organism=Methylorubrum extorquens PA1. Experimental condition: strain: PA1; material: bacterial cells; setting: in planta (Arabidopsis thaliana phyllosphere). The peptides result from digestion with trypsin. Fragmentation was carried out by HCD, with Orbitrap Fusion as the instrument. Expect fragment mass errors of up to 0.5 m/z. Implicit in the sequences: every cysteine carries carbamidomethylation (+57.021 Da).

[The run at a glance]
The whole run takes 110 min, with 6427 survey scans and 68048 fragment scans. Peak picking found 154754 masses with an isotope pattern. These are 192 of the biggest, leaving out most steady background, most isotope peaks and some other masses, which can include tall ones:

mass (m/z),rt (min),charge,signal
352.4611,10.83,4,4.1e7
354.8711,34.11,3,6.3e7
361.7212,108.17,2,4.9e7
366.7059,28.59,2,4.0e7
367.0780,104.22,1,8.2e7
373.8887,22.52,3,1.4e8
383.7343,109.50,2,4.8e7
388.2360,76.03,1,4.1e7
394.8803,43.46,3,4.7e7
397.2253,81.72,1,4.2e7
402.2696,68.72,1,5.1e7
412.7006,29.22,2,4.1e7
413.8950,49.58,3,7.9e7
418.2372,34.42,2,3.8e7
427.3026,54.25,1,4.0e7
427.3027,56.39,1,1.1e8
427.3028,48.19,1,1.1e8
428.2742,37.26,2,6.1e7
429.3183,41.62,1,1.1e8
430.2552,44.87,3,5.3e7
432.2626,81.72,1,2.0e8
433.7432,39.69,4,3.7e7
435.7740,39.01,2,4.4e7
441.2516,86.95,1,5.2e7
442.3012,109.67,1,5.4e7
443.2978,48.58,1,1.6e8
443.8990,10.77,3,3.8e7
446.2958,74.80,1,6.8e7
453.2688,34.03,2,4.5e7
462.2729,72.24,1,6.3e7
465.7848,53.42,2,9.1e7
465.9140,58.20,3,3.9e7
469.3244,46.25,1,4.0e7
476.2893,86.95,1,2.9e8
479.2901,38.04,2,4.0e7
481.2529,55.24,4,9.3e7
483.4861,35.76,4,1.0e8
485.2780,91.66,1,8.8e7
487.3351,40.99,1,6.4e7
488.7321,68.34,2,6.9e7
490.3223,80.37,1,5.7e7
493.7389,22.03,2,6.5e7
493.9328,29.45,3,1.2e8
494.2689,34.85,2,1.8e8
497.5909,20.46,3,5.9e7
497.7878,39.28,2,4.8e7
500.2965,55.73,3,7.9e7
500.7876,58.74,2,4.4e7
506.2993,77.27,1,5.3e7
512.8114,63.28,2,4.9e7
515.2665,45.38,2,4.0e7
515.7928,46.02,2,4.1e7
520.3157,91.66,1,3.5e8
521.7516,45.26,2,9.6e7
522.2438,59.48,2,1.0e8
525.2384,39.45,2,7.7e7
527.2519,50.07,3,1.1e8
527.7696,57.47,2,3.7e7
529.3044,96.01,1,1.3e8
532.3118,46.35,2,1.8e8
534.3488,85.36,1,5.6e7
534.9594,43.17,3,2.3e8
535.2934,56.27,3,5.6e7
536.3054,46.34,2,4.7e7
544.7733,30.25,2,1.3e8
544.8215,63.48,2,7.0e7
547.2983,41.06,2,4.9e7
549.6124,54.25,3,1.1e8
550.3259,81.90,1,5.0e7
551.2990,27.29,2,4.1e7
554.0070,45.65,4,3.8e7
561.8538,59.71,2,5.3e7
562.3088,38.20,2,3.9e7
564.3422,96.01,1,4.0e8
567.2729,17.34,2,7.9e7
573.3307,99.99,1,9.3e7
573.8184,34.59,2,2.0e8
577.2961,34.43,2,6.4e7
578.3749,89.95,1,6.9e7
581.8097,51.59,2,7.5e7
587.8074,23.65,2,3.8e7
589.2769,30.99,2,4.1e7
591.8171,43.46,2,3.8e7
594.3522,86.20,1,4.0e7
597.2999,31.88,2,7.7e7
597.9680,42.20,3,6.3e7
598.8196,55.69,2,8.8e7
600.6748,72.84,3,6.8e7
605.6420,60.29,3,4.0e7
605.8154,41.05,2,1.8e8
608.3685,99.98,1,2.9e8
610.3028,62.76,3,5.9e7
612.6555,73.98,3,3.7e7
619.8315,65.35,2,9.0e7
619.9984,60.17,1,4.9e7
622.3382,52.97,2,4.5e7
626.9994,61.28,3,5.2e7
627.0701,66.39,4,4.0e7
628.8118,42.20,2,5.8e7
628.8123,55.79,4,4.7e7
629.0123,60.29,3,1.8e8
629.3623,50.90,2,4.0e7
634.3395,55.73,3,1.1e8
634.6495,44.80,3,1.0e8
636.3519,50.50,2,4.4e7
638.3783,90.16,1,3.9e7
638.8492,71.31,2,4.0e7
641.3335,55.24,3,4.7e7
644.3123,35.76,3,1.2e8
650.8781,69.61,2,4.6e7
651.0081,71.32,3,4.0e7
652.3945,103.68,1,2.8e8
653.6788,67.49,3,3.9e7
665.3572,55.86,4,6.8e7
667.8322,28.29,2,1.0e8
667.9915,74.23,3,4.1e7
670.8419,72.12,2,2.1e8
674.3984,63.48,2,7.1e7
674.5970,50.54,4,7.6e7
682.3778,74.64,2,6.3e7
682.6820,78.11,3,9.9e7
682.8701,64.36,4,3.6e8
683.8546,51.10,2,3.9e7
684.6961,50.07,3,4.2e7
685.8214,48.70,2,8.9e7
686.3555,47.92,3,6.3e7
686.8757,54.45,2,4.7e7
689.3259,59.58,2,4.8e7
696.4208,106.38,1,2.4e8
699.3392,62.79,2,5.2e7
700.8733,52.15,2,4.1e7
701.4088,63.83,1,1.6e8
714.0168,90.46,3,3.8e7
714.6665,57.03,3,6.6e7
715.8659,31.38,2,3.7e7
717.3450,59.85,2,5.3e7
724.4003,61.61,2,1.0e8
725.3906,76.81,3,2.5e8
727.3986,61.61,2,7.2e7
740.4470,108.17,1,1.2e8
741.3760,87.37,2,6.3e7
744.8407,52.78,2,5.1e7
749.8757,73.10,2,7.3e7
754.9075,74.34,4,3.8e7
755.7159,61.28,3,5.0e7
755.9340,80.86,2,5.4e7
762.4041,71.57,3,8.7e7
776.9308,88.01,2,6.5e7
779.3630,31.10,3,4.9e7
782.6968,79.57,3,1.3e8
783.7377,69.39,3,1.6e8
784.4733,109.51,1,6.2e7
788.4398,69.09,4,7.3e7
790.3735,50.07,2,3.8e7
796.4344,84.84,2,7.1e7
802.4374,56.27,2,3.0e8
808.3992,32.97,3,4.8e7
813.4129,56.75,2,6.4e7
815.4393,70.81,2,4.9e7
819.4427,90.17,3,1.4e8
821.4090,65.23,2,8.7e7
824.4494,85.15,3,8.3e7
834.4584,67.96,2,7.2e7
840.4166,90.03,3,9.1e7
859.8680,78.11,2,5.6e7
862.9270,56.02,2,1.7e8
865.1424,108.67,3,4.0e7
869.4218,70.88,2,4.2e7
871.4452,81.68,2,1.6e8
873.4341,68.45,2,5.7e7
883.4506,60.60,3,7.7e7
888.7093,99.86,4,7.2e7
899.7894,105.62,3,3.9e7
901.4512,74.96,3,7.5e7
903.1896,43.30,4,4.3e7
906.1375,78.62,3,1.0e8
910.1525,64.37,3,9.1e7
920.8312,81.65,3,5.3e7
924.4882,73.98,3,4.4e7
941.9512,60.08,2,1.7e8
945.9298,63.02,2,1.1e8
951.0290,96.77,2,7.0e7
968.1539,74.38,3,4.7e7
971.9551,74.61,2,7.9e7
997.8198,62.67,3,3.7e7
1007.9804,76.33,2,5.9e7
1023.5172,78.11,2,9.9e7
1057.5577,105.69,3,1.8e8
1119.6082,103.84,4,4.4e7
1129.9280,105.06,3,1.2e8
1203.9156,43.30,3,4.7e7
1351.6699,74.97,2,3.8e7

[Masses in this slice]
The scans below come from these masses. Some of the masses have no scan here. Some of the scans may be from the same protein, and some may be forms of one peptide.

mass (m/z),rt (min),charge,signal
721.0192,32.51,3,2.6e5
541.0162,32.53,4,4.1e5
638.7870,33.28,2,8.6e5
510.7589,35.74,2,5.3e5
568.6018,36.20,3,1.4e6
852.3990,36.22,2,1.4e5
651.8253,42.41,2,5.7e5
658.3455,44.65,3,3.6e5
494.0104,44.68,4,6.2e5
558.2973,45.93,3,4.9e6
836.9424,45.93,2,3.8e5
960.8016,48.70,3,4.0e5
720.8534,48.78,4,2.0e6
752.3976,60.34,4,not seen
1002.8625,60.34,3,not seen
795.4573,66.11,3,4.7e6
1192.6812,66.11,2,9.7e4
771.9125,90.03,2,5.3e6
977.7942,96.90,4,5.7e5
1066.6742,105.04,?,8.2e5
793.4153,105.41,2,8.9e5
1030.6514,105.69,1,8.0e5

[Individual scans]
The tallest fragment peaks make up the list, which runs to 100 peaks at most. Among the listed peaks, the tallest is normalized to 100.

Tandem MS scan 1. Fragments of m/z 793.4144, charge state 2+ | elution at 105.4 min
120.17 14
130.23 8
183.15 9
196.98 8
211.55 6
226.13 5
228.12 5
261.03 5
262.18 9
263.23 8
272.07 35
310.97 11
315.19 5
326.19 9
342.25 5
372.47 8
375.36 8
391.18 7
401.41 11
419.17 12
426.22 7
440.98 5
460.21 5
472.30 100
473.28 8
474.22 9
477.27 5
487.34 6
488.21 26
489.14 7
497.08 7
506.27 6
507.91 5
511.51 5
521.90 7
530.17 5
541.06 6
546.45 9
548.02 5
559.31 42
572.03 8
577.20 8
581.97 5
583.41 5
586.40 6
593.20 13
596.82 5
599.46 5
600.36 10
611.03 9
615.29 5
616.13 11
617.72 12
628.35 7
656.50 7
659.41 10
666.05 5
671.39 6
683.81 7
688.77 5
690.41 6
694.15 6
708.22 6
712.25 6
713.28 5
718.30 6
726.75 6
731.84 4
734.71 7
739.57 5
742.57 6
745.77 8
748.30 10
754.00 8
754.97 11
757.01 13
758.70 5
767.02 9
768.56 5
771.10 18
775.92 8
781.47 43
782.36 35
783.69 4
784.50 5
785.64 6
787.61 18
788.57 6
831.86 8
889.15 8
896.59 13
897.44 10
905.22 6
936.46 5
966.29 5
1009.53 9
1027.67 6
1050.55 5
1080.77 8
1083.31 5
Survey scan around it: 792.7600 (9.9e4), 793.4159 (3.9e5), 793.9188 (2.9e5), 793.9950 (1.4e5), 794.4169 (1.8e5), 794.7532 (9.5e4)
Possible peptides:
* [+43.0058]-DLFSALNPNVPLDK | fair, 80%
Protein: Putative L,D-transpeptidase catalytic domain (YkuD) (TK0001_6043, A0A2N9AZ53, Methylorubrum extorquens), if the peptide is right
Peaks accounted for:
m/z 120.17: imm(F)
m/z 262.18: y2
m/z 272.07: b2
m/z 391.18: a3
m/z 419.17: b3
m/z 472.30: y4
m/z 473.28: y4 M+1
m/z 488.21: b4-H2O
m/z 489.14: b4-H2O M+1
m/z 506.27: b4
m/z 559.31: b5-H2O
m/z 577.20: b5
m/z 690.41: b6
m/z 896.59: y8
m/z 1009.53: y9

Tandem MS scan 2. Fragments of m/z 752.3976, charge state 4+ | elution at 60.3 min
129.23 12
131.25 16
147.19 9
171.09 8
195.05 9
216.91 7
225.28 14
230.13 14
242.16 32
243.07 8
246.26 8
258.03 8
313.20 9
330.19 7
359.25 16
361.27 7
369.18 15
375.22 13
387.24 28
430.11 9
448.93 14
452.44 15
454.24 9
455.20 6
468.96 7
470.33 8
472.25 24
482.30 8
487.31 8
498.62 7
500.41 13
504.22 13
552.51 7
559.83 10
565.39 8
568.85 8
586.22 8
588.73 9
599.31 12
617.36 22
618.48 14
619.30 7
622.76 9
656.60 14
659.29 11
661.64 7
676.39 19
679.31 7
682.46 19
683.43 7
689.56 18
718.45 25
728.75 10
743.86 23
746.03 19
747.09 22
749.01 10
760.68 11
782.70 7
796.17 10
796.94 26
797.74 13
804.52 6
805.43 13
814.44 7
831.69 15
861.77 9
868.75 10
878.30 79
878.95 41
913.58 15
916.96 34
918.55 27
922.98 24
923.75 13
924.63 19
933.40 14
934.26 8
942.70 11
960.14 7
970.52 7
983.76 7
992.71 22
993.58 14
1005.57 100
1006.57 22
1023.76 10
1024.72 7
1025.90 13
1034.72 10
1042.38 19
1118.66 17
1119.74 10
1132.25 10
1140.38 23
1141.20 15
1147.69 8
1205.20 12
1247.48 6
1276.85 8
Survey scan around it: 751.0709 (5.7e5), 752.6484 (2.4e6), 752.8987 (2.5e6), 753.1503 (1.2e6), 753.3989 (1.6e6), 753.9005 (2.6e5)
Possible peptides:
* LQATGKEPVVTQYTITEEDVKGPFVEK | firm, 98%
Protein: Putative L,D-transpeptidase catalytic domain (YkuD) (TK0001_6043, A0A2N9AZ53, Methylorubrum extorquens)
Peaks accounted for:
m/z 147.19: y1
m/z 242.16: b2
m/z 313.20: b3
m/z 375.22: y3
m/z 452.44: y8++
m/z 599.31: b6
m/z 676.39: y6
m/z 746.03: y13++
m/z 760.68: y20+++
m/z 804.52: y7
m/z 878.30: y15++ or b24+++
m/z 924.63: b9
m/z 992.71: y17++
m/z 1005.57: b10-H2O
m/z 1006.57: b10-H2O M+1
m/z 1023.76: b10
m/z 1024.72: b10 M+1
m/z 1042.38: y18++
m/z 1140.38: y20++
m/z 1147.69: y10
m/z 1276.85: y11

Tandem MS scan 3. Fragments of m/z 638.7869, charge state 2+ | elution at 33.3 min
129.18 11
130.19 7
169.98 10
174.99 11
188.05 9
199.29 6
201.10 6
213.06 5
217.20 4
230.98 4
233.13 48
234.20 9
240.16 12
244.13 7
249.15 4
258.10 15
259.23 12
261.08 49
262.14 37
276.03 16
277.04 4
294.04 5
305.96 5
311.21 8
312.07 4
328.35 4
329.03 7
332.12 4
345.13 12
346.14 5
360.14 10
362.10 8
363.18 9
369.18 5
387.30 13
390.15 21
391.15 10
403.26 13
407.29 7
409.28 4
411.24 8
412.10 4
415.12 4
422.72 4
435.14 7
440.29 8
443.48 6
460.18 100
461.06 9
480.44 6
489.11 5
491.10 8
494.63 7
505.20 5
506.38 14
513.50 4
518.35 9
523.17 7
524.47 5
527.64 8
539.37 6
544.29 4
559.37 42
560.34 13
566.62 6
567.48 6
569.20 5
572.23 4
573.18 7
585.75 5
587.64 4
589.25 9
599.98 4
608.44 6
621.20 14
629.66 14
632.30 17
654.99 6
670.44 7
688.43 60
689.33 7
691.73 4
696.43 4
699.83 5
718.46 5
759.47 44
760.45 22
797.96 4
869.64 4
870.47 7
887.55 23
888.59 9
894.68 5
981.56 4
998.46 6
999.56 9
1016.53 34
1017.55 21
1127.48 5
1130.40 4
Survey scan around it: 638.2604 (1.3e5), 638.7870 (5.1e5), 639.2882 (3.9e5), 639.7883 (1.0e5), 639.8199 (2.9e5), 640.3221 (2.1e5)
Possible peptides:
* MEEQAEVGPMR | firm, 99%
Protein: Putative L,D-transpeptidase catalytic domain (YkuD) (TK0001_6043, A0A2N9AZ53, Methylorubrum extorquens)
Peaks accounted for:
m/z 233.13: a2
m/z 261.08: b2
m/z 362.10: a3
m/z 390.15: b3
m/z 403.26: y3
m/z 460.18: y4
m/z 461.06: y4 M+1
m/z 518.35: b4
m/z 559.37: y5
m/z 560.34: y5 M+1
m/z 572.23: b5-NH3
m/z 589.25: b5
m/z 629.66: precursor-H2O++
m/z 670.44: y6-H2O
m/z 688.43: y6
m/z 689.33: y6 M+1
m/z 718.46: b6
m/z 759.47: y7
m/z 760.45: y7 M+1
m/z 870.47: y8-NH3
m/z 887.55: y8
m/z 888.59: y8 M+1
m/z 998.46: y9-H2O
m/z 999.56: y9-NH3
m/z 1016.53: y9
m/z 1017.55: y9 M+1
m/z 1127.48: y10-H2O

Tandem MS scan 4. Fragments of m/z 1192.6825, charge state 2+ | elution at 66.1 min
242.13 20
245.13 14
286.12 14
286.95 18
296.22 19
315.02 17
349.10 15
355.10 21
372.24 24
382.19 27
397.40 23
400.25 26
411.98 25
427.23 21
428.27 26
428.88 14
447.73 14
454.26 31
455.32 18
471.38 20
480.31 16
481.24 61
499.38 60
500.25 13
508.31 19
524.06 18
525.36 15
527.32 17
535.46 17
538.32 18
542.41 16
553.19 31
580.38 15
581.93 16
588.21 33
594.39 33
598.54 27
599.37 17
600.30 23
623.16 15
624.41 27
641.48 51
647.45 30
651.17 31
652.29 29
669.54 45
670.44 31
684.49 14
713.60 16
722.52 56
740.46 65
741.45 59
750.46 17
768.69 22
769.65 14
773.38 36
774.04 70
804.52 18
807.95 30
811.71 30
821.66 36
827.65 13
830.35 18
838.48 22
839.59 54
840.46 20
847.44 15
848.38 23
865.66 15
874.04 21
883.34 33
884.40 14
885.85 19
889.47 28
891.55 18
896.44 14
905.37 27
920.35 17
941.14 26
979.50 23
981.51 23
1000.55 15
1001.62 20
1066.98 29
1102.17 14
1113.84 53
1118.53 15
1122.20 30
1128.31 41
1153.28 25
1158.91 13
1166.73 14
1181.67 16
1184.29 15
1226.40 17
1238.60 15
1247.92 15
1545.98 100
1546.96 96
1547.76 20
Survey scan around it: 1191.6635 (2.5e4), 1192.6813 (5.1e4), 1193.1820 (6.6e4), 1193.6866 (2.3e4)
Possible peptides:
* AGGTLVVAAVPPLGEGKVEGAPVAPK | firm, 99%
Protein: Putative L,D-transpeptidase catalytic domain (YkuD) (TK0001_6043, A0A2N9AZ53, Methylorubrum extorquens)
Peaks accounted for:
m/z 372.24: a5
m/z 400.25: b5
m/z 471.38: a6
m/z 499.38: b6
m/z 500.25: b6 M+1
m/z 580.38: b7-H2O
m/z 598.54: b7
m/z 641.48: a8
m/z 669.54: b8
m/z 722.52: b9-H2O
m/z 740.46: b9
m/z 750.46: y8-H2O
m/z 773.38: y16++
m/z 821.66: b10-H2O
m/z 839.59: b10
m/z 840.46: b10 M+1
m/z 1181.67: y12
m/z 1238.60: y13
m/z 1545.98: y16
m/z 1546.96: y16 M+1

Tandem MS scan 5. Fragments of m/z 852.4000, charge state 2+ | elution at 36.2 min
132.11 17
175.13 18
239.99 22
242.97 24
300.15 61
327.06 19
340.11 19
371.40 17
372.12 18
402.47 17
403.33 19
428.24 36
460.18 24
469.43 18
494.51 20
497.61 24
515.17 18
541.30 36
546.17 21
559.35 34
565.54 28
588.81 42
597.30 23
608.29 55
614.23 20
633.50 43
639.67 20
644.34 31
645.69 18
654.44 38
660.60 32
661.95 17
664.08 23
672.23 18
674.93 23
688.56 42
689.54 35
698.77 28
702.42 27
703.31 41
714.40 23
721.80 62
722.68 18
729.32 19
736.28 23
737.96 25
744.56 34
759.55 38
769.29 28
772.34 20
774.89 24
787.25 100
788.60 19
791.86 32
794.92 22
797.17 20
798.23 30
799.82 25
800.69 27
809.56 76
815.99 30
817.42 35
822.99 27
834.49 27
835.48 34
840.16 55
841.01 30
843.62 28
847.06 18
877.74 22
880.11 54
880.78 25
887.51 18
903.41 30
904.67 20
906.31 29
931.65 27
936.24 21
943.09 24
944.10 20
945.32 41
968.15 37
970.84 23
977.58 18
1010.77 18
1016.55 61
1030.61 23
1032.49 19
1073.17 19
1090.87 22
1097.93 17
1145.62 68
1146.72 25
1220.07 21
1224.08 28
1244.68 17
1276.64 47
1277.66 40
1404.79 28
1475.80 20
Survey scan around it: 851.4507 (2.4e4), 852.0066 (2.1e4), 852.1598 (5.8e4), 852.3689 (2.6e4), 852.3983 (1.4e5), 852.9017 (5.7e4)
Against scan 3, the neutral mass is about 427.23 Da heavier. The peaks in common include that scan's y3, y4, y6, y7, y8 and y9. Moved by the same mass: that scan's b3 to 817.42 (b7 here).
Possible peptides:
* MPAKMEEQAEVGPMR | firm, 99%
Protein: Putative L,D-transpeptidase catalytic domain (YkuD) (TK0001_6043, A0A2N9AZ53, Methylorubrum extorquens)
Peaks accounted for:
m/z 175.13: y1
m/z 300.15: b3
m/z 403.33: y3
m/z 428.24: b4
m/z 460.18: y4
m/z 541.30: b5-H2O or y5-H2O
m/z 559.35: y5 or b5
m/z 688.56: y6
m/z 759.55: y7
m/z 787.25: y14++
m/z 817.42: b7
m/z 843.62: precursor-H2O++
m/z 887.51: y8
m/z 1016.55: y9
m/z 1145.62: y10
m/z 1146.72: y10 M+1
m/z 1244.68: b11
m/z 1276.64: y11
m/z 1277.66: y11 M+1
m/z 1404.79: y12
m/z 1475.80: y13

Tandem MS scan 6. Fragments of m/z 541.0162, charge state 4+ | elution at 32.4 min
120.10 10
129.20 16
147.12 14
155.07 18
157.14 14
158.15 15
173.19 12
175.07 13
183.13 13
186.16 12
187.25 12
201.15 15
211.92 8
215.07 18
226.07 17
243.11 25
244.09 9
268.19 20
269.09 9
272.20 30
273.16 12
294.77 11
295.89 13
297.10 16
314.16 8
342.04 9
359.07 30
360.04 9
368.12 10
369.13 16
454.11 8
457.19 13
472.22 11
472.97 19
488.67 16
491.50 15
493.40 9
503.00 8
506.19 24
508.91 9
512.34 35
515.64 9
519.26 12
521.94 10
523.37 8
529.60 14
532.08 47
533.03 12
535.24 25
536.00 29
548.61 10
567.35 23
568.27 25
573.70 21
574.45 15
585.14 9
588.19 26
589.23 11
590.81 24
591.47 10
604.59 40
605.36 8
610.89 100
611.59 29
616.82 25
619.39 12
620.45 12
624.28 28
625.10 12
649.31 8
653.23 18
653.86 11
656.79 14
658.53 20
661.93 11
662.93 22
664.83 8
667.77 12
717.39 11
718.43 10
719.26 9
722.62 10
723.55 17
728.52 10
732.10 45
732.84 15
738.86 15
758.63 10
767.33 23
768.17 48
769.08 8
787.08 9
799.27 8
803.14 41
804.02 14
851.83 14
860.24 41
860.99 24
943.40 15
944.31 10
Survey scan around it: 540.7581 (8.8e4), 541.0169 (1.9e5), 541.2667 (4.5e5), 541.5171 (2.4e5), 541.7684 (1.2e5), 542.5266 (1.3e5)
Possible peptides:
* EAIENAAFRESPEETKPDK | firm, 99%
Protein: Putative L,D-transpeptidase catalytic domain (YkuD) (TK0001_6043, A0A2N9AZ53, Methylorubrum extorquens)
Peaks accounted for:
m/z 120.10: imm(F)
m/z 147.12: y1
m/z 201.15: b2
m/z 314.16: b3
m/z 359.07: y3
m/z 360.04: y3 M+1
m/z 512.34: y13+++
m/z 588.19: y5
m/z 589.23: y5 M+1
m/z 658.53: y11++ or b12++
m/z 717.39: y6
m/z 732.10: y12++
m/z 803.14: y14++
m/z 860.24: y15++
m/z 943.40: y8
m/z 944.31: y8 M+1

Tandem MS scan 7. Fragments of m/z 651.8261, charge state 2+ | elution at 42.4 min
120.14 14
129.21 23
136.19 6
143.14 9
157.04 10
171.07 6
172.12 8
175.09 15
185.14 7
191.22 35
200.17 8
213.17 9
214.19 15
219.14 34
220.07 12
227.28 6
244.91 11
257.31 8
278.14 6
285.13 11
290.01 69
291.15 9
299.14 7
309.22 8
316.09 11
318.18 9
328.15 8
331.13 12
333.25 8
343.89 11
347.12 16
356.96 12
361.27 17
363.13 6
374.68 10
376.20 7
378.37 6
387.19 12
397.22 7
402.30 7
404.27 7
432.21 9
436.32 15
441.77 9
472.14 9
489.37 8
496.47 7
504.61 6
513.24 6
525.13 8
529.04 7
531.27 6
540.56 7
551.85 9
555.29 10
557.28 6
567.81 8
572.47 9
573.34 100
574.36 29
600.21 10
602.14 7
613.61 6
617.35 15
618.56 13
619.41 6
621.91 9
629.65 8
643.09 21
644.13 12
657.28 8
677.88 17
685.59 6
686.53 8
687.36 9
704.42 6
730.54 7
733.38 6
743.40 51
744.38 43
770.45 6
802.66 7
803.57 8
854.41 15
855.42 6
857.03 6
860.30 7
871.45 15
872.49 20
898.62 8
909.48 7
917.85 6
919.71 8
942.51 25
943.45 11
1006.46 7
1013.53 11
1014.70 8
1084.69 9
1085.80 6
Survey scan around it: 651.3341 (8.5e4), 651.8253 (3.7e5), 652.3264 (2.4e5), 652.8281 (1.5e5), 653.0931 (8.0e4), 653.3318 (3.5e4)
Possible peptides:
* AFAAAQGLPEGDR | firm, 99%
Protein: Putative L,D-transpeptidase catalytic domain (YkuD) (TK0001_6043, A0A2N9AZ53, Methylorubrum extorquens)
Peaks accounted for:
m/z 120.14: imm(F)
m/z 157.04: y1-H2O
m/z 175.09: y1
m/z 191.22: a2
m/z 219.14: b2
m/z 290.01: y2 or b3
m/z 333.25: a4
m/z 343.89: y6++
m/z 347.12: y3
m/z 361.27: b4
m/z 404.27: a5
m/z 432.21: b5
m/z 436.32: y8++
m/z 555.29: y5-H2O
m/z 573.34: y5
m/z 574.36: y5 M+1
m/z 617.35: b7
m/z 643.09: precursor-H2O++
m/z 686.53: y6
m/z 730.54: b8
m/z 743.40: y7
m/z 854.41: y8-NH3
m/z 855.42: y8-NH3 M+1
m/z 871.45: y8
m/z 942.51: y9
m/z 943.45: y9 M+1
m/z 1013.53: y10 or b11
m/z 1084.69: y11
m/z 1085.80: y11 M+1

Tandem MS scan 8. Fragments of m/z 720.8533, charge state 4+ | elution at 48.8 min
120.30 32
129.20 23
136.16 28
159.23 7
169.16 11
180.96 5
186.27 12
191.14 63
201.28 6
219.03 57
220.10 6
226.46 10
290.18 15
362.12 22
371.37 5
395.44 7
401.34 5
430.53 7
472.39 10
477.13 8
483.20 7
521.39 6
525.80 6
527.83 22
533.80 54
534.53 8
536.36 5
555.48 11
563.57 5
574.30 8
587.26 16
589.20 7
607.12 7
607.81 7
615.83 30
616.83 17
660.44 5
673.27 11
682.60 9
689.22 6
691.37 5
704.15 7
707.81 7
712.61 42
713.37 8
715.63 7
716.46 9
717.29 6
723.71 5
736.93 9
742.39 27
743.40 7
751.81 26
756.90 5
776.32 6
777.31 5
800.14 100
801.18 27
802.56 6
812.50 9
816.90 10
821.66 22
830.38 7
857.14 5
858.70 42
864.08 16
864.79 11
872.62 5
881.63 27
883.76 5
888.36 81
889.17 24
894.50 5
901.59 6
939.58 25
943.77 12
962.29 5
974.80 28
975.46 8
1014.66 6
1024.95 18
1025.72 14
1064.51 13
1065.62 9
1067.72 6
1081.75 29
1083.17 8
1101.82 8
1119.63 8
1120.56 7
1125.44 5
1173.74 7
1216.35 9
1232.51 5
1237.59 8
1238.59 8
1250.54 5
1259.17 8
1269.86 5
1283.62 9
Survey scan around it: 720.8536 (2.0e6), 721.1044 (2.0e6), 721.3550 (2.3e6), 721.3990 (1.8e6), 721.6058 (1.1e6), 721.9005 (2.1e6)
Possible peptides:
* AFAEDGKLTADYPASIGSSEKPAPDGSAK | firm, 99%
Protein: Putative L,D-transpeptidase catalytic domain (YkuD) (TK0001_6043, A0A2N9AZ53, Methylorubrum extorquens)
Peaks accounted for:
m/z 120.30: imm(F)
m/z 136.16: imm(Y)
m/z 191.14: a2
m/z 219.03: b2
m/z 290.18: b3
m/z 362.12: y4
m/z 477.13: y5
m/z 533.80: y17+++
m/z 574.30: y6
m/z 587.26: y12++
m/z 615.83: y13++
m/z 742.39: y8
m/z 743.40: y8 M+1
m/z 751.81: y16++
m/z 800.14: y17++
m/z 816.90: b16-H2O++
m/z 821.66: y25+++
m/z 881.63: y18++
m/z 888.36: y27+++ or b27+++
m/z 974.80: y20++
m/z 1024.95: y21++
m/z 1081.75: y22++
m/z 1119.63: b11

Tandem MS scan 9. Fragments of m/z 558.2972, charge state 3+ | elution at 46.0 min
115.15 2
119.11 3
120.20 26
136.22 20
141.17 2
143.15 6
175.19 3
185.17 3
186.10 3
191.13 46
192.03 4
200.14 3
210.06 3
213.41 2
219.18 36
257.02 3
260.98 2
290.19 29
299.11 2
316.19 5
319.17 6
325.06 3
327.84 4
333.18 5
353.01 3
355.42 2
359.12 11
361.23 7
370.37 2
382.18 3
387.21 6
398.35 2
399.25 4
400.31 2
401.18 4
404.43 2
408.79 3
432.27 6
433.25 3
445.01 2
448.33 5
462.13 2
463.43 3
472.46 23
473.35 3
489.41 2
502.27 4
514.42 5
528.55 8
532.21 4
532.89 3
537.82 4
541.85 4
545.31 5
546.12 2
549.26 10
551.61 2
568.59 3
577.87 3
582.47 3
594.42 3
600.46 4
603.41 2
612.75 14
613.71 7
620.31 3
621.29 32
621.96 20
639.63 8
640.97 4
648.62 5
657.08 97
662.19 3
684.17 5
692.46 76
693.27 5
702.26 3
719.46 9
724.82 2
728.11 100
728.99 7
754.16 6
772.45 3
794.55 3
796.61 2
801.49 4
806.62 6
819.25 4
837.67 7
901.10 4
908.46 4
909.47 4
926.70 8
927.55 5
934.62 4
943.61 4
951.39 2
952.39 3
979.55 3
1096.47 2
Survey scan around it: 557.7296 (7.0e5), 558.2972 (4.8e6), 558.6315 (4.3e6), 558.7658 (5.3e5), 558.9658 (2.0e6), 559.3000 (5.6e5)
Relative to scan 7, the neutral mass is about 370.23 Da heavier. Recurring here: scan 7's b2, b4, b5 and y1. Moved by the same mass, divided by the ion's charge: that scan's y5 to 943.61 (y8 here), y8++ to 621.29 (y11++ here).
Possible peptides:
* AFAAAQGLPEGDRLTR | firm, 99%
Protein: Putative L,D-transpeptidase catalytic domain (YkuD) (TK0001_6043, A0A2N9AZ53, Methylorubrum extorquens)
Peaks accounted for:
m/z 120.20: imm(F)
m/z 175.19: y1
m/z 191.13: a2
m/z 219.18: b2
m/z 290.19: b3
m/z 359.12: y6++
m/z 361.23: b4
m/z 432.27: b5
m/z 472.46: y8++
m/z 545.31: y4
m/z 546.12: y4 M+1
m/z 612.75: y11-H2O++ or y11-NH3++
m/z 621.29: y11++
m/z 657.08: y12++
m/z 692.46: y13++
m/z 728.11: y14++
m/z 943.61: y8

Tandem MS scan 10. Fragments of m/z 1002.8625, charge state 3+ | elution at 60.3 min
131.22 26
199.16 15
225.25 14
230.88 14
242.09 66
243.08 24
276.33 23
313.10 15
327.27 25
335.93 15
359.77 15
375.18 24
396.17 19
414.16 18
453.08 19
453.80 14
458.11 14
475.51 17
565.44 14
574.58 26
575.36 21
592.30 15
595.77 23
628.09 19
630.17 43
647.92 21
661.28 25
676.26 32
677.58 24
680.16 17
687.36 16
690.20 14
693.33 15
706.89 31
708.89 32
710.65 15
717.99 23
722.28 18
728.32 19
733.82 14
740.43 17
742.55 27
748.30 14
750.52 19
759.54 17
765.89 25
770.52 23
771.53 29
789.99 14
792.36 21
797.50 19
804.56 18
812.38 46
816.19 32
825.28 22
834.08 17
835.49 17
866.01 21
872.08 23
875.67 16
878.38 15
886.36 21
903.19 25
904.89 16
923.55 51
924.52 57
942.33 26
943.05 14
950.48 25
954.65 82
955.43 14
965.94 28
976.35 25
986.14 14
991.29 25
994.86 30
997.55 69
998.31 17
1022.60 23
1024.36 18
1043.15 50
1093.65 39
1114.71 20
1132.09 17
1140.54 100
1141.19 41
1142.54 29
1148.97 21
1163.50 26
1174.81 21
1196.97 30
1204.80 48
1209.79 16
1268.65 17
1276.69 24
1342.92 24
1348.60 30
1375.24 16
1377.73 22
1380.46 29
The same neutral mass as scan 2, at another charge and at about the same time. Recurring here: that scan's b2, b3, b9, y3, y6, y7, y11 and y20++.
Possible peptides:
* LQATGKEPVVTQYTITEEDVKGPFVEK | firm, 99%
Protein: Putative L,D-transpeptidase catalytic domain (YkuD) (TK0001_6043, A0A2N9AZ53, Methylorubrum extorquens)
Peaks accounted for:
m/z 242.09: b2
m/z 313.10: b3
m/z 375.18: y3
m/z 396.17: b4-H2O
m/z 414.16: b4
m/z 676.26: y6
m/z 728.32: b7
m/z 804.56: y7
m/z 825.28: b8
m/z 866.01: b16++
m/z 878.38: y15++ or b24+++
m/z 924.52: b9
m/z 942.33: y16++
m/z 1140.54: y20++
m/z 1204.80: y21++
m/z 1268.65: y22++
m/z 1276.69: y11
m/z 1377.73: y12

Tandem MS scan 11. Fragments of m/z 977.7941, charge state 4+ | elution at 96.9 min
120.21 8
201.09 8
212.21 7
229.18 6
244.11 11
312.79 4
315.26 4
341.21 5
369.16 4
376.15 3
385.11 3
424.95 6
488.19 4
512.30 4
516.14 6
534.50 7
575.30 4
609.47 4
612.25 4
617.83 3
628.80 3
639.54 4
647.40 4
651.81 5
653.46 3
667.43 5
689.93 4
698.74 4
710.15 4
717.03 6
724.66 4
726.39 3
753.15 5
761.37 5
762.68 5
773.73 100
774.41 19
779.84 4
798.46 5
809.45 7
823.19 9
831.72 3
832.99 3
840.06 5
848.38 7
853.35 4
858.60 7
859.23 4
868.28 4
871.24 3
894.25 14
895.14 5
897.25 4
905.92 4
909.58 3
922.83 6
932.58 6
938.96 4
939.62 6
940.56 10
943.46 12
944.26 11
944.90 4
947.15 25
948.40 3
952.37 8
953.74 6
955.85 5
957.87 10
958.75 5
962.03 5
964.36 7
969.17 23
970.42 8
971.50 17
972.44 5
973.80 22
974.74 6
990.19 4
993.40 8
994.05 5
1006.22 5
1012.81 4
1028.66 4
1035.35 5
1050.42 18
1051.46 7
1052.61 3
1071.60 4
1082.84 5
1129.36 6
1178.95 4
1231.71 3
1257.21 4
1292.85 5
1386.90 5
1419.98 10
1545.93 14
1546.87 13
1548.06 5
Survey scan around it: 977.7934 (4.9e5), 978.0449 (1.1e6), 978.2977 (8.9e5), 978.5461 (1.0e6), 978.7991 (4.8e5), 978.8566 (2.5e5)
Possible peptides:
* DLFSALNPNVPLDKAGGTLVVAAVPPLGEGKVEGAPVAPK | firm, 99%
Protein: Putative L,D-transpeptidase catalytic domain (YkuD) (TK0001_6043, A0A2N9AZ53, Methylorubrum extorquens)
Peaks accounted for:
m/z 120.21: imm(F)
m/z 201.09: a2
m/z 229.18: b2
m/z 244.11: y2
m/z 315.26: y3
m/z 376.15: b3
m/z 534.50: b5
m/z 639.54: y7
m/z 647.40: b6
m/z 761.37: b7
m/z 773.73: y16++
m/z 823.19: y17++
m/z 894.25: y19++
m/z 943.46: y20++
m/z 1071.60: b10
m/z 1545.93: y16
m/z 1546.87: y16 M+1

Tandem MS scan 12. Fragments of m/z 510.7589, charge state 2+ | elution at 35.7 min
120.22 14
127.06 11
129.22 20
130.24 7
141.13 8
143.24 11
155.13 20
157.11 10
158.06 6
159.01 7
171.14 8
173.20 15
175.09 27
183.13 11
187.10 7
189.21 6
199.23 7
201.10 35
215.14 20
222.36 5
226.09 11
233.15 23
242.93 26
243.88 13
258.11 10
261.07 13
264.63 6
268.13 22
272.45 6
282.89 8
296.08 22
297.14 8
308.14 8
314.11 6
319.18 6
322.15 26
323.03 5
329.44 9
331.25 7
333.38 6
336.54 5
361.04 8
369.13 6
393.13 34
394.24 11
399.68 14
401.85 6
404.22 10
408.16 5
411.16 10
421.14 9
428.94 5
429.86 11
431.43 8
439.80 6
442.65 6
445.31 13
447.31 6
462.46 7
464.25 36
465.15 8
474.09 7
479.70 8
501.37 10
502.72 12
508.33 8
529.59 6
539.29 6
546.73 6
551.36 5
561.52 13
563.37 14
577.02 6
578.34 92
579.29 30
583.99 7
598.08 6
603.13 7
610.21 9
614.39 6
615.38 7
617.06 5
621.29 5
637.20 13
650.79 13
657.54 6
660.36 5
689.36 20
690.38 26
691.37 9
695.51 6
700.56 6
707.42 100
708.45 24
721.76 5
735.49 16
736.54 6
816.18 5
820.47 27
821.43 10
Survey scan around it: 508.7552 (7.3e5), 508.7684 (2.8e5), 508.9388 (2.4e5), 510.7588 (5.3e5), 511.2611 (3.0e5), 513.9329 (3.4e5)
Possible peptides:
* EAIENAAFR | firm, 99%
Protein: Putative L,D-transpeptidase catalytic domain (YkuD) (TK0001_6043, A0A2N9AZ53, Methylorubrum extorquens)
Peaks accounted for:
m/z 120.22: imm(F)
m/z 157.11: y1-H2O
m/z 175.09: y1
m/z 183.13: b2-H2O
m/z 201.10: b2
m/z 296.08: b3-H2O
m/z 314.11: b3
m/z 322.15: y2
m/z 393.13: y3
m/z 394.24: y3 M+1
m/z 464.25: y4
m/z 465.15: y4 M+1
m/z 539.29: b5-H2O
m/z 578.34: y5
m/z 579.29: y5 M+1
m/z 610.21: b6-H2O
m/z 689.36: y6-H2O
m/z 707.42: y6
m/z 708.45: y6 M+1
m/z 820.47: y7
m/z 821.43: y7 M+1

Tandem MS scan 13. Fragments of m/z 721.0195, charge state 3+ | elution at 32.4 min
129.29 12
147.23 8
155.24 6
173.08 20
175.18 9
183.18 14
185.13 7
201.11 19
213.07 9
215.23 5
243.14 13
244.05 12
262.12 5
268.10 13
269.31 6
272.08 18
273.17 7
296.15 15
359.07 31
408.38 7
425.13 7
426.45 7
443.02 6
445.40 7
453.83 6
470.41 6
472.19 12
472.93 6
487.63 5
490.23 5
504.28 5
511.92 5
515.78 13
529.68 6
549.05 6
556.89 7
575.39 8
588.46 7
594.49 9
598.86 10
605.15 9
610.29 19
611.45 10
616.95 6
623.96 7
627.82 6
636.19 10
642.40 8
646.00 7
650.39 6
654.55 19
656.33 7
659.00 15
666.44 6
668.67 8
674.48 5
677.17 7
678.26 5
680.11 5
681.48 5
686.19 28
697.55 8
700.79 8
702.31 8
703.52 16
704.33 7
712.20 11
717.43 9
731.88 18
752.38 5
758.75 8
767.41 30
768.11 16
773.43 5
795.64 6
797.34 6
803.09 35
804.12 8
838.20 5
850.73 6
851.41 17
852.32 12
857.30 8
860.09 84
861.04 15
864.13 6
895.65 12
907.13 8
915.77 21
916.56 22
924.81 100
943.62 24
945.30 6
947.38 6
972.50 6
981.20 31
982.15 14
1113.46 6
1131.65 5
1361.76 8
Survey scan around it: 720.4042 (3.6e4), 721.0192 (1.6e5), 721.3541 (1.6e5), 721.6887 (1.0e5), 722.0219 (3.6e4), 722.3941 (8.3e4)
The same neutral mass as scan 6, in a different charge state and at about the same time. Recurring here: scan 6's y1, y3, y5, y6, y8, y12++, y14++ and y15++.
Possible peptides:
* EAIENAAFRESPEETKPDK | firm, 99%
Protein: Putative L,D-transpeptidase catalytic domain (YkuD) (TK0001_6043, A0A2N9AZ53, Methylorubrum extorquens)
Peaks accounted for:
m/z 147.23: y1
m/z 173.08: a2
m/z 183.18: b2-H2O
m/z 201.11: b2
m/z 262.12: y2
m/z 296.15: b3-H2O
m/z 359.07: y3
m/z 425.13: b4-H2O
m/z 472.19: y8++
m/z 515.78: y9++
m/z 588.46: y5
m/z 654.55: y17+++
m/z 717.43: y6
m/z 731.88: y12++
m/z 767.41: y13++
m/z 803.09: y14++
m/z 860.09: y15++
m/z 924.81: y16++
m/z 943.62: y8
m/z 981.20: y17++
m/z 1131.65: b10

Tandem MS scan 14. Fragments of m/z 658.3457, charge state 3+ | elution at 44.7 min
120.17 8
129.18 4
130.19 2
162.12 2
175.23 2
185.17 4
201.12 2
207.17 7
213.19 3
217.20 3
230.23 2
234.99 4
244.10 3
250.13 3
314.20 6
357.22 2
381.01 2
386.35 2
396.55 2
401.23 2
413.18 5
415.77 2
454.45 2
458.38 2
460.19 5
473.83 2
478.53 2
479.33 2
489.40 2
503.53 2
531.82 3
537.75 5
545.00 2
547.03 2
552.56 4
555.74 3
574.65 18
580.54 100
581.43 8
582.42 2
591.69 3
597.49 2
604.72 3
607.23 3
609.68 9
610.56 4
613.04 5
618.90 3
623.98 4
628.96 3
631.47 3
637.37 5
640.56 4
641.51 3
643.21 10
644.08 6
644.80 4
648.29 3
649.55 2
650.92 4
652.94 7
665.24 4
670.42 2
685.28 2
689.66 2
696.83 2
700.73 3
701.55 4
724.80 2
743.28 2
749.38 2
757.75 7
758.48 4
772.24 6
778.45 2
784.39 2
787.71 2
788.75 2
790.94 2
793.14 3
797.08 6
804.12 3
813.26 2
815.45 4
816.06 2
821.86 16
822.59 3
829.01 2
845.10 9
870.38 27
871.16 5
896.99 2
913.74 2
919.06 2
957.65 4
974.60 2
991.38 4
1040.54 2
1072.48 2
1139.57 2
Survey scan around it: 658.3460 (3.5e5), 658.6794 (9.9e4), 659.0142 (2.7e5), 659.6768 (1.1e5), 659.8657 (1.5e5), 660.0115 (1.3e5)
Possible peptides:
* FSPGAIDGRDGENLRGALK | firm, 99%
Protein: Putative L,D-transpeptidase catalytic domain (YkuD) (TK0001_6043, A0A2N9AZ53, Methylorubrum extorquens)
Peaks accounted for:
m/z 120.17: imm(F)
m/z 207.17: a2
m/z 234.99: b2
m/z 460.19: b5
m/z 574.65: y17-H2O+++ or y17-NH3+++
m/z 580.54: y17+++
m/z 609.68: y18+++ or b18+++
m/z 643.21: y12++
m/z 821.86: b16++ or y16++
m/z 870.38: y17++
m/z 957.65: y9
m/z 1072.48: y10

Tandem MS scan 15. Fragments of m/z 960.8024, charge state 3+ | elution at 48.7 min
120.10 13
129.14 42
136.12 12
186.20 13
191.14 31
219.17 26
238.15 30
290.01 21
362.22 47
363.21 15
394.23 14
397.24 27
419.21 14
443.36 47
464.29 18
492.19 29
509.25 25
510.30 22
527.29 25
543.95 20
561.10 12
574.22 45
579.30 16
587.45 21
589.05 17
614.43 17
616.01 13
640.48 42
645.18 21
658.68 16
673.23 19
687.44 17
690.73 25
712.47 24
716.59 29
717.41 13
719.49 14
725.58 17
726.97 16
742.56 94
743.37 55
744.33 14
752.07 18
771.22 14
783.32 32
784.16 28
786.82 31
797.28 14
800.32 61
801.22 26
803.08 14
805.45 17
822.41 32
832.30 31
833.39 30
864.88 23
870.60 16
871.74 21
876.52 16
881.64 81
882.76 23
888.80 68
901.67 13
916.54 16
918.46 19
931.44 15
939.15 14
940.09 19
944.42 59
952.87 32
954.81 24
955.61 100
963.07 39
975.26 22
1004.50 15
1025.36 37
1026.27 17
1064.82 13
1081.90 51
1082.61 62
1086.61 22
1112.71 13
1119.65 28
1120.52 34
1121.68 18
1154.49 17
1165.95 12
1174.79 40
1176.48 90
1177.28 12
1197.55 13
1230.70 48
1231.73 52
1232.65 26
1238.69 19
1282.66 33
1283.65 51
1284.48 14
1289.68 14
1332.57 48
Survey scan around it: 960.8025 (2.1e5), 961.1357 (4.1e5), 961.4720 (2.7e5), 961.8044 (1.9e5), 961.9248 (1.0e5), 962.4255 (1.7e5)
Same neutral mass as scan 8, at another charge and at about the same time. The peaks in common include that scan's y6, y8, y12++, y13++, y17++, y18++, y21++ and y22++.
Possible peptides:
* AFAEDGKLTADYPASIGSSEKPAPDGSAK | firm, 99%
Protein: Putative L,D-transpeptidase catalytic domain (YkuD) (TK0001_6043, A0A2N9AZ53, Methylorubrum extorquens)
Peaks accounted for:
m/z 120.10: imm(F)
m/z 129.14: y1-H2O
m/z 136.12: imm(Y)
m/z 191.14: a2
m/z 219.17: b2
m/z 362.22: y4
m/z 363.21: y4 M+1
m/z 419.21: b4
m/z 543.95: y11++
m/z 574.22: y6
m/z 587.45: y12++
m/z 616.01: y13++
m/z 719.49: b7
m/z 742.56: y8
m/z 743.37: y8 M+1
m/z 783.32: y24+++
m/z 800.32: y17++
m/z 870.60: y9
m/z 881.64: y18++
m/z 916.54: b9-NH3
m/z 939.15: y19++
m/z 1004.50: b10
m/z 1025.36: y21++
m/z 1081.90: y22++
m/z 1086.61: y11
m/z 1119.65: b11
m/z 1230.70: y13
m/z 1231.73: y25++
m/z 1282.66: b12
m/z 1332.57: b27++

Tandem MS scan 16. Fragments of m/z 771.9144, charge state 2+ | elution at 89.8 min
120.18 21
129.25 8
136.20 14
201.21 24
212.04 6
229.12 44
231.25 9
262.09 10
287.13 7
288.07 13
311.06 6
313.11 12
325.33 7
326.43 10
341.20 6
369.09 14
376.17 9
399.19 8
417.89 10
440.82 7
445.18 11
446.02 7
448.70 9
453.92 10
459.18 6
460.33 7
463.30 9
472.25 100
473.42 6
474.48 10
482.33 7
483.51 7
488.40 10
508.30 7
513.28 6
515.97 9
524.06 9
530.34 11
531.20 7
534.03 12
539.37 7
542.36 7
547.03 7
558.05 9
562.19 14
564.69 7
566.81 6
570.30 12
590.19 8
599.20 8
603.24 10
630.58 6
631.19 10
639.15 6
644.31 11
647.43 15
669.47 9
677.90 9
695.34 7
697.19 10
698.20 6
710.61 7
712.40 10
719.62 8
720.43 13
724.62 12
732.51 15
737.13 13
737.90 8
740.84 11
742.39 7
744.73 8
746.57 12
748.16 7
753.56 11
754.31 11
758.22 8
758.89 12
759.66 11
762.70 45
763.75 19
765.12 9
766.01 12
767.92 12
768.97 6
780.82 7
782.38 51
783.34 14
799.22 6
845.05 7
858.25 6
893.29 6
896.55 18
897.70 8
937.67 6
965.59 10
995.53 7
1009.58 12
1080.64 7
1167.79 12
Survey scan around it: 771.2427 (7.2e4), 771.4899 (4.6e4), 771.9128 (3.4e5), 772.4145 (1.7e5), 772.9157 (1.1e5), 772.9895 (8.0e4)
Against scan 11, this peptide measures about 2365.33 Da lighter. Shared peaks include that scan's b2, b3 and b6.
Possible peptides:
* DLFSALNPNVPLDK | firm, 99%
Protein: Putative L,D-transpeptidase catalytic domain (YkuD) (TK0001_6043, A0A2N9AZ53, Methylorubrum extorquens)
Peaks accounted for:
m/z 120.18: imm(F)
m/z 129.25: y1-H2O
m/z 201.21: a2
m/z 229.12: b2
m/z 262.09: y2
m/z 376.17: b3
m/z 445.18: b4-H2O
m/z 463.30: b4
m/z 472.25: y4
m/z 473.42: y4 M+1
m/z 647.43: b6
m/z 762.70: precursor-H2O++
m/z 782.38: y7
m/z 783.34: y7 M+1
m/z 858.25: b8
m/z 896.55: y8
m/z 897.70: y8 M+1
m/z 1009.58: y9
m/z 1080.64: y10
m/z 1167.79: y11

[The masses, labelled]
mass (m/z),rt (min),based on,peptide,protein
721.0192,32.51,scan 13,EAIENAAFRESPEETKPDK,"Putative L,D-transpeptidase catalytic domain (YkuD) (A0A2N9AZ53)"
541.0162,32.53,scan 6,EAIENAAFRESPEETKPDK,"Putative L,D-transpeptidase catalytic domain (YkuD) (A0A2N9AZ53)"
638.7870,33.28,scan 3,MEEQAEVGPMR,"Putative L,D-transpeptidase catalytic domain (YkuD) (A0A2N9AZ53)"
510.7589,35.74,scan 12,EAIENAAFR,"Putative L,D-transpeptidase catalytic domain (YkuD) (A0A2N9AZ53)"
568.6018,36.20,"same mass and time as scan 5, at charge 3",MPAKMEEQAEVGPMR,"Putative L,D-transpeptidase catalytic domain (YkuD) (A0A2N9AZ53)"
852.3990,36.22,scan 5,MPAKMEEQAEVGPMR,"Putative L,D-transpeptidase catalytic domain (YkuD) (A0A2N9AZ53)"
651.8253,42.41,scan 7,AFAAAQGLPEGDR,"Putative L,D-transpeptidase catalytic domain (YkuD) (A0A2N9AZ53)"
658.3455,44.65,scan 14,FSPGAIDGRDGENLRGALK,"Putative L,D-transpeptidase catalytic domain (YkuD) (A0A2N9AZ53)"
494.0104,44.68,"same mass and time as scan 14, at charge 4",FSPGAIDGRDGENLRGALK,"Putative L,D-transpeptidase catalytic domain (YkuD) (A0A2N9AZ53)"
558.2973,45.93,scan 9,AFAAAQGLPEGDRLTR,"Putative L,D-transpeptidase catalytic domain (YkuD) (A0A2N9AZ53)"
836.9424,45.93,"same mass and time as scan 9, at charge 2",AFAAAQGLPEGDRLTR,"Putative L,D-transpeptidase catalytic domain (YkuD) (A0A2N9AZ53)"
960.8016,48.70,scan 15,AFAEDGKLTADYPASIGSSEKPAPDGSAK,"Putative L,D-transpeptidase catalytic domain (YkuD) (A0A2N9AZ53)"
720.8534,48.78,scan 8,AFAEDGKLTADYPASIGSSEKPAPDGSAK,"Putative L,D-transpeptidase catalytic domain (YkuD) (A0A2N9AZ53)"
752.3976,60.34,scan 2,LQATGKEPVVTQYTITEEDVKGPFVEK,"Putative L,D-transpeptidase catalytic domain (YkuD) (A0A2N9AZ53)"
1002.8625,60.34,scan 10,LQATGKEPVVTQYTITEEDVKGPFVEK,"Putative L,D-transpeptidase catalytic domain (YkuD) (A0A2N9AZ53)"
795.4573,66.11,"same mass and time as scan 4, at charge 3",AGGTLVVAAVPPLGEGKVEGAPVAPK,"Putative L,D-transpeptidase catalytic domain (YkuD) (A0A2N9AZ53)"
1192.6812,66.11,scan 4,AGGTLVVAAVPPLGEGKVEGAPVAPK,"Putative L,D-transpeptidase catalytic domain (YkuD) (A0A2N9AZ53)"
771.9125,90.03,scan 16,DLFSALNPNVPLDK,"Putative L,D-transpeptidase catalytic domain (YkuD) (A0A2N9AZ53)"
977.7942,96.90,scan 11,DLFSALNPNVPLDKAGGTLVVAAVPPLGEGKVEGAPVAPK,"Putative L,D-transpeptidase catalytic domain (YkuD) (A0A2N9AZ53)"
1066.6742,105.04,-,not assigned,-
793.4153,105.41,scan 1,[+43.0058]-DLFSALNPNVPLDK (uncertain),"Putative L,D-transpeptidase catalytic domain (YkuD) (A0A2N9AZ53), if the peptide is right"
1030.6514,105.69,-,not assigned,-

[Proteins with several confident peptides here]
- Scans 2, 3, 4, 5, 6, 7, 8, 9, 10, 11, 12, 13, 14, 15 and 16: 12 peptides of Putative L,D-transpeptidase catalytic domain (YkuD) (TK0001_6043, A0A2N9AZ53, Methylorubrum extorquens). These scans cover residues 33-51, 95-129, 135-176, 193-232 and 247-275 of its 369 residues. Scan 1 may belong here too.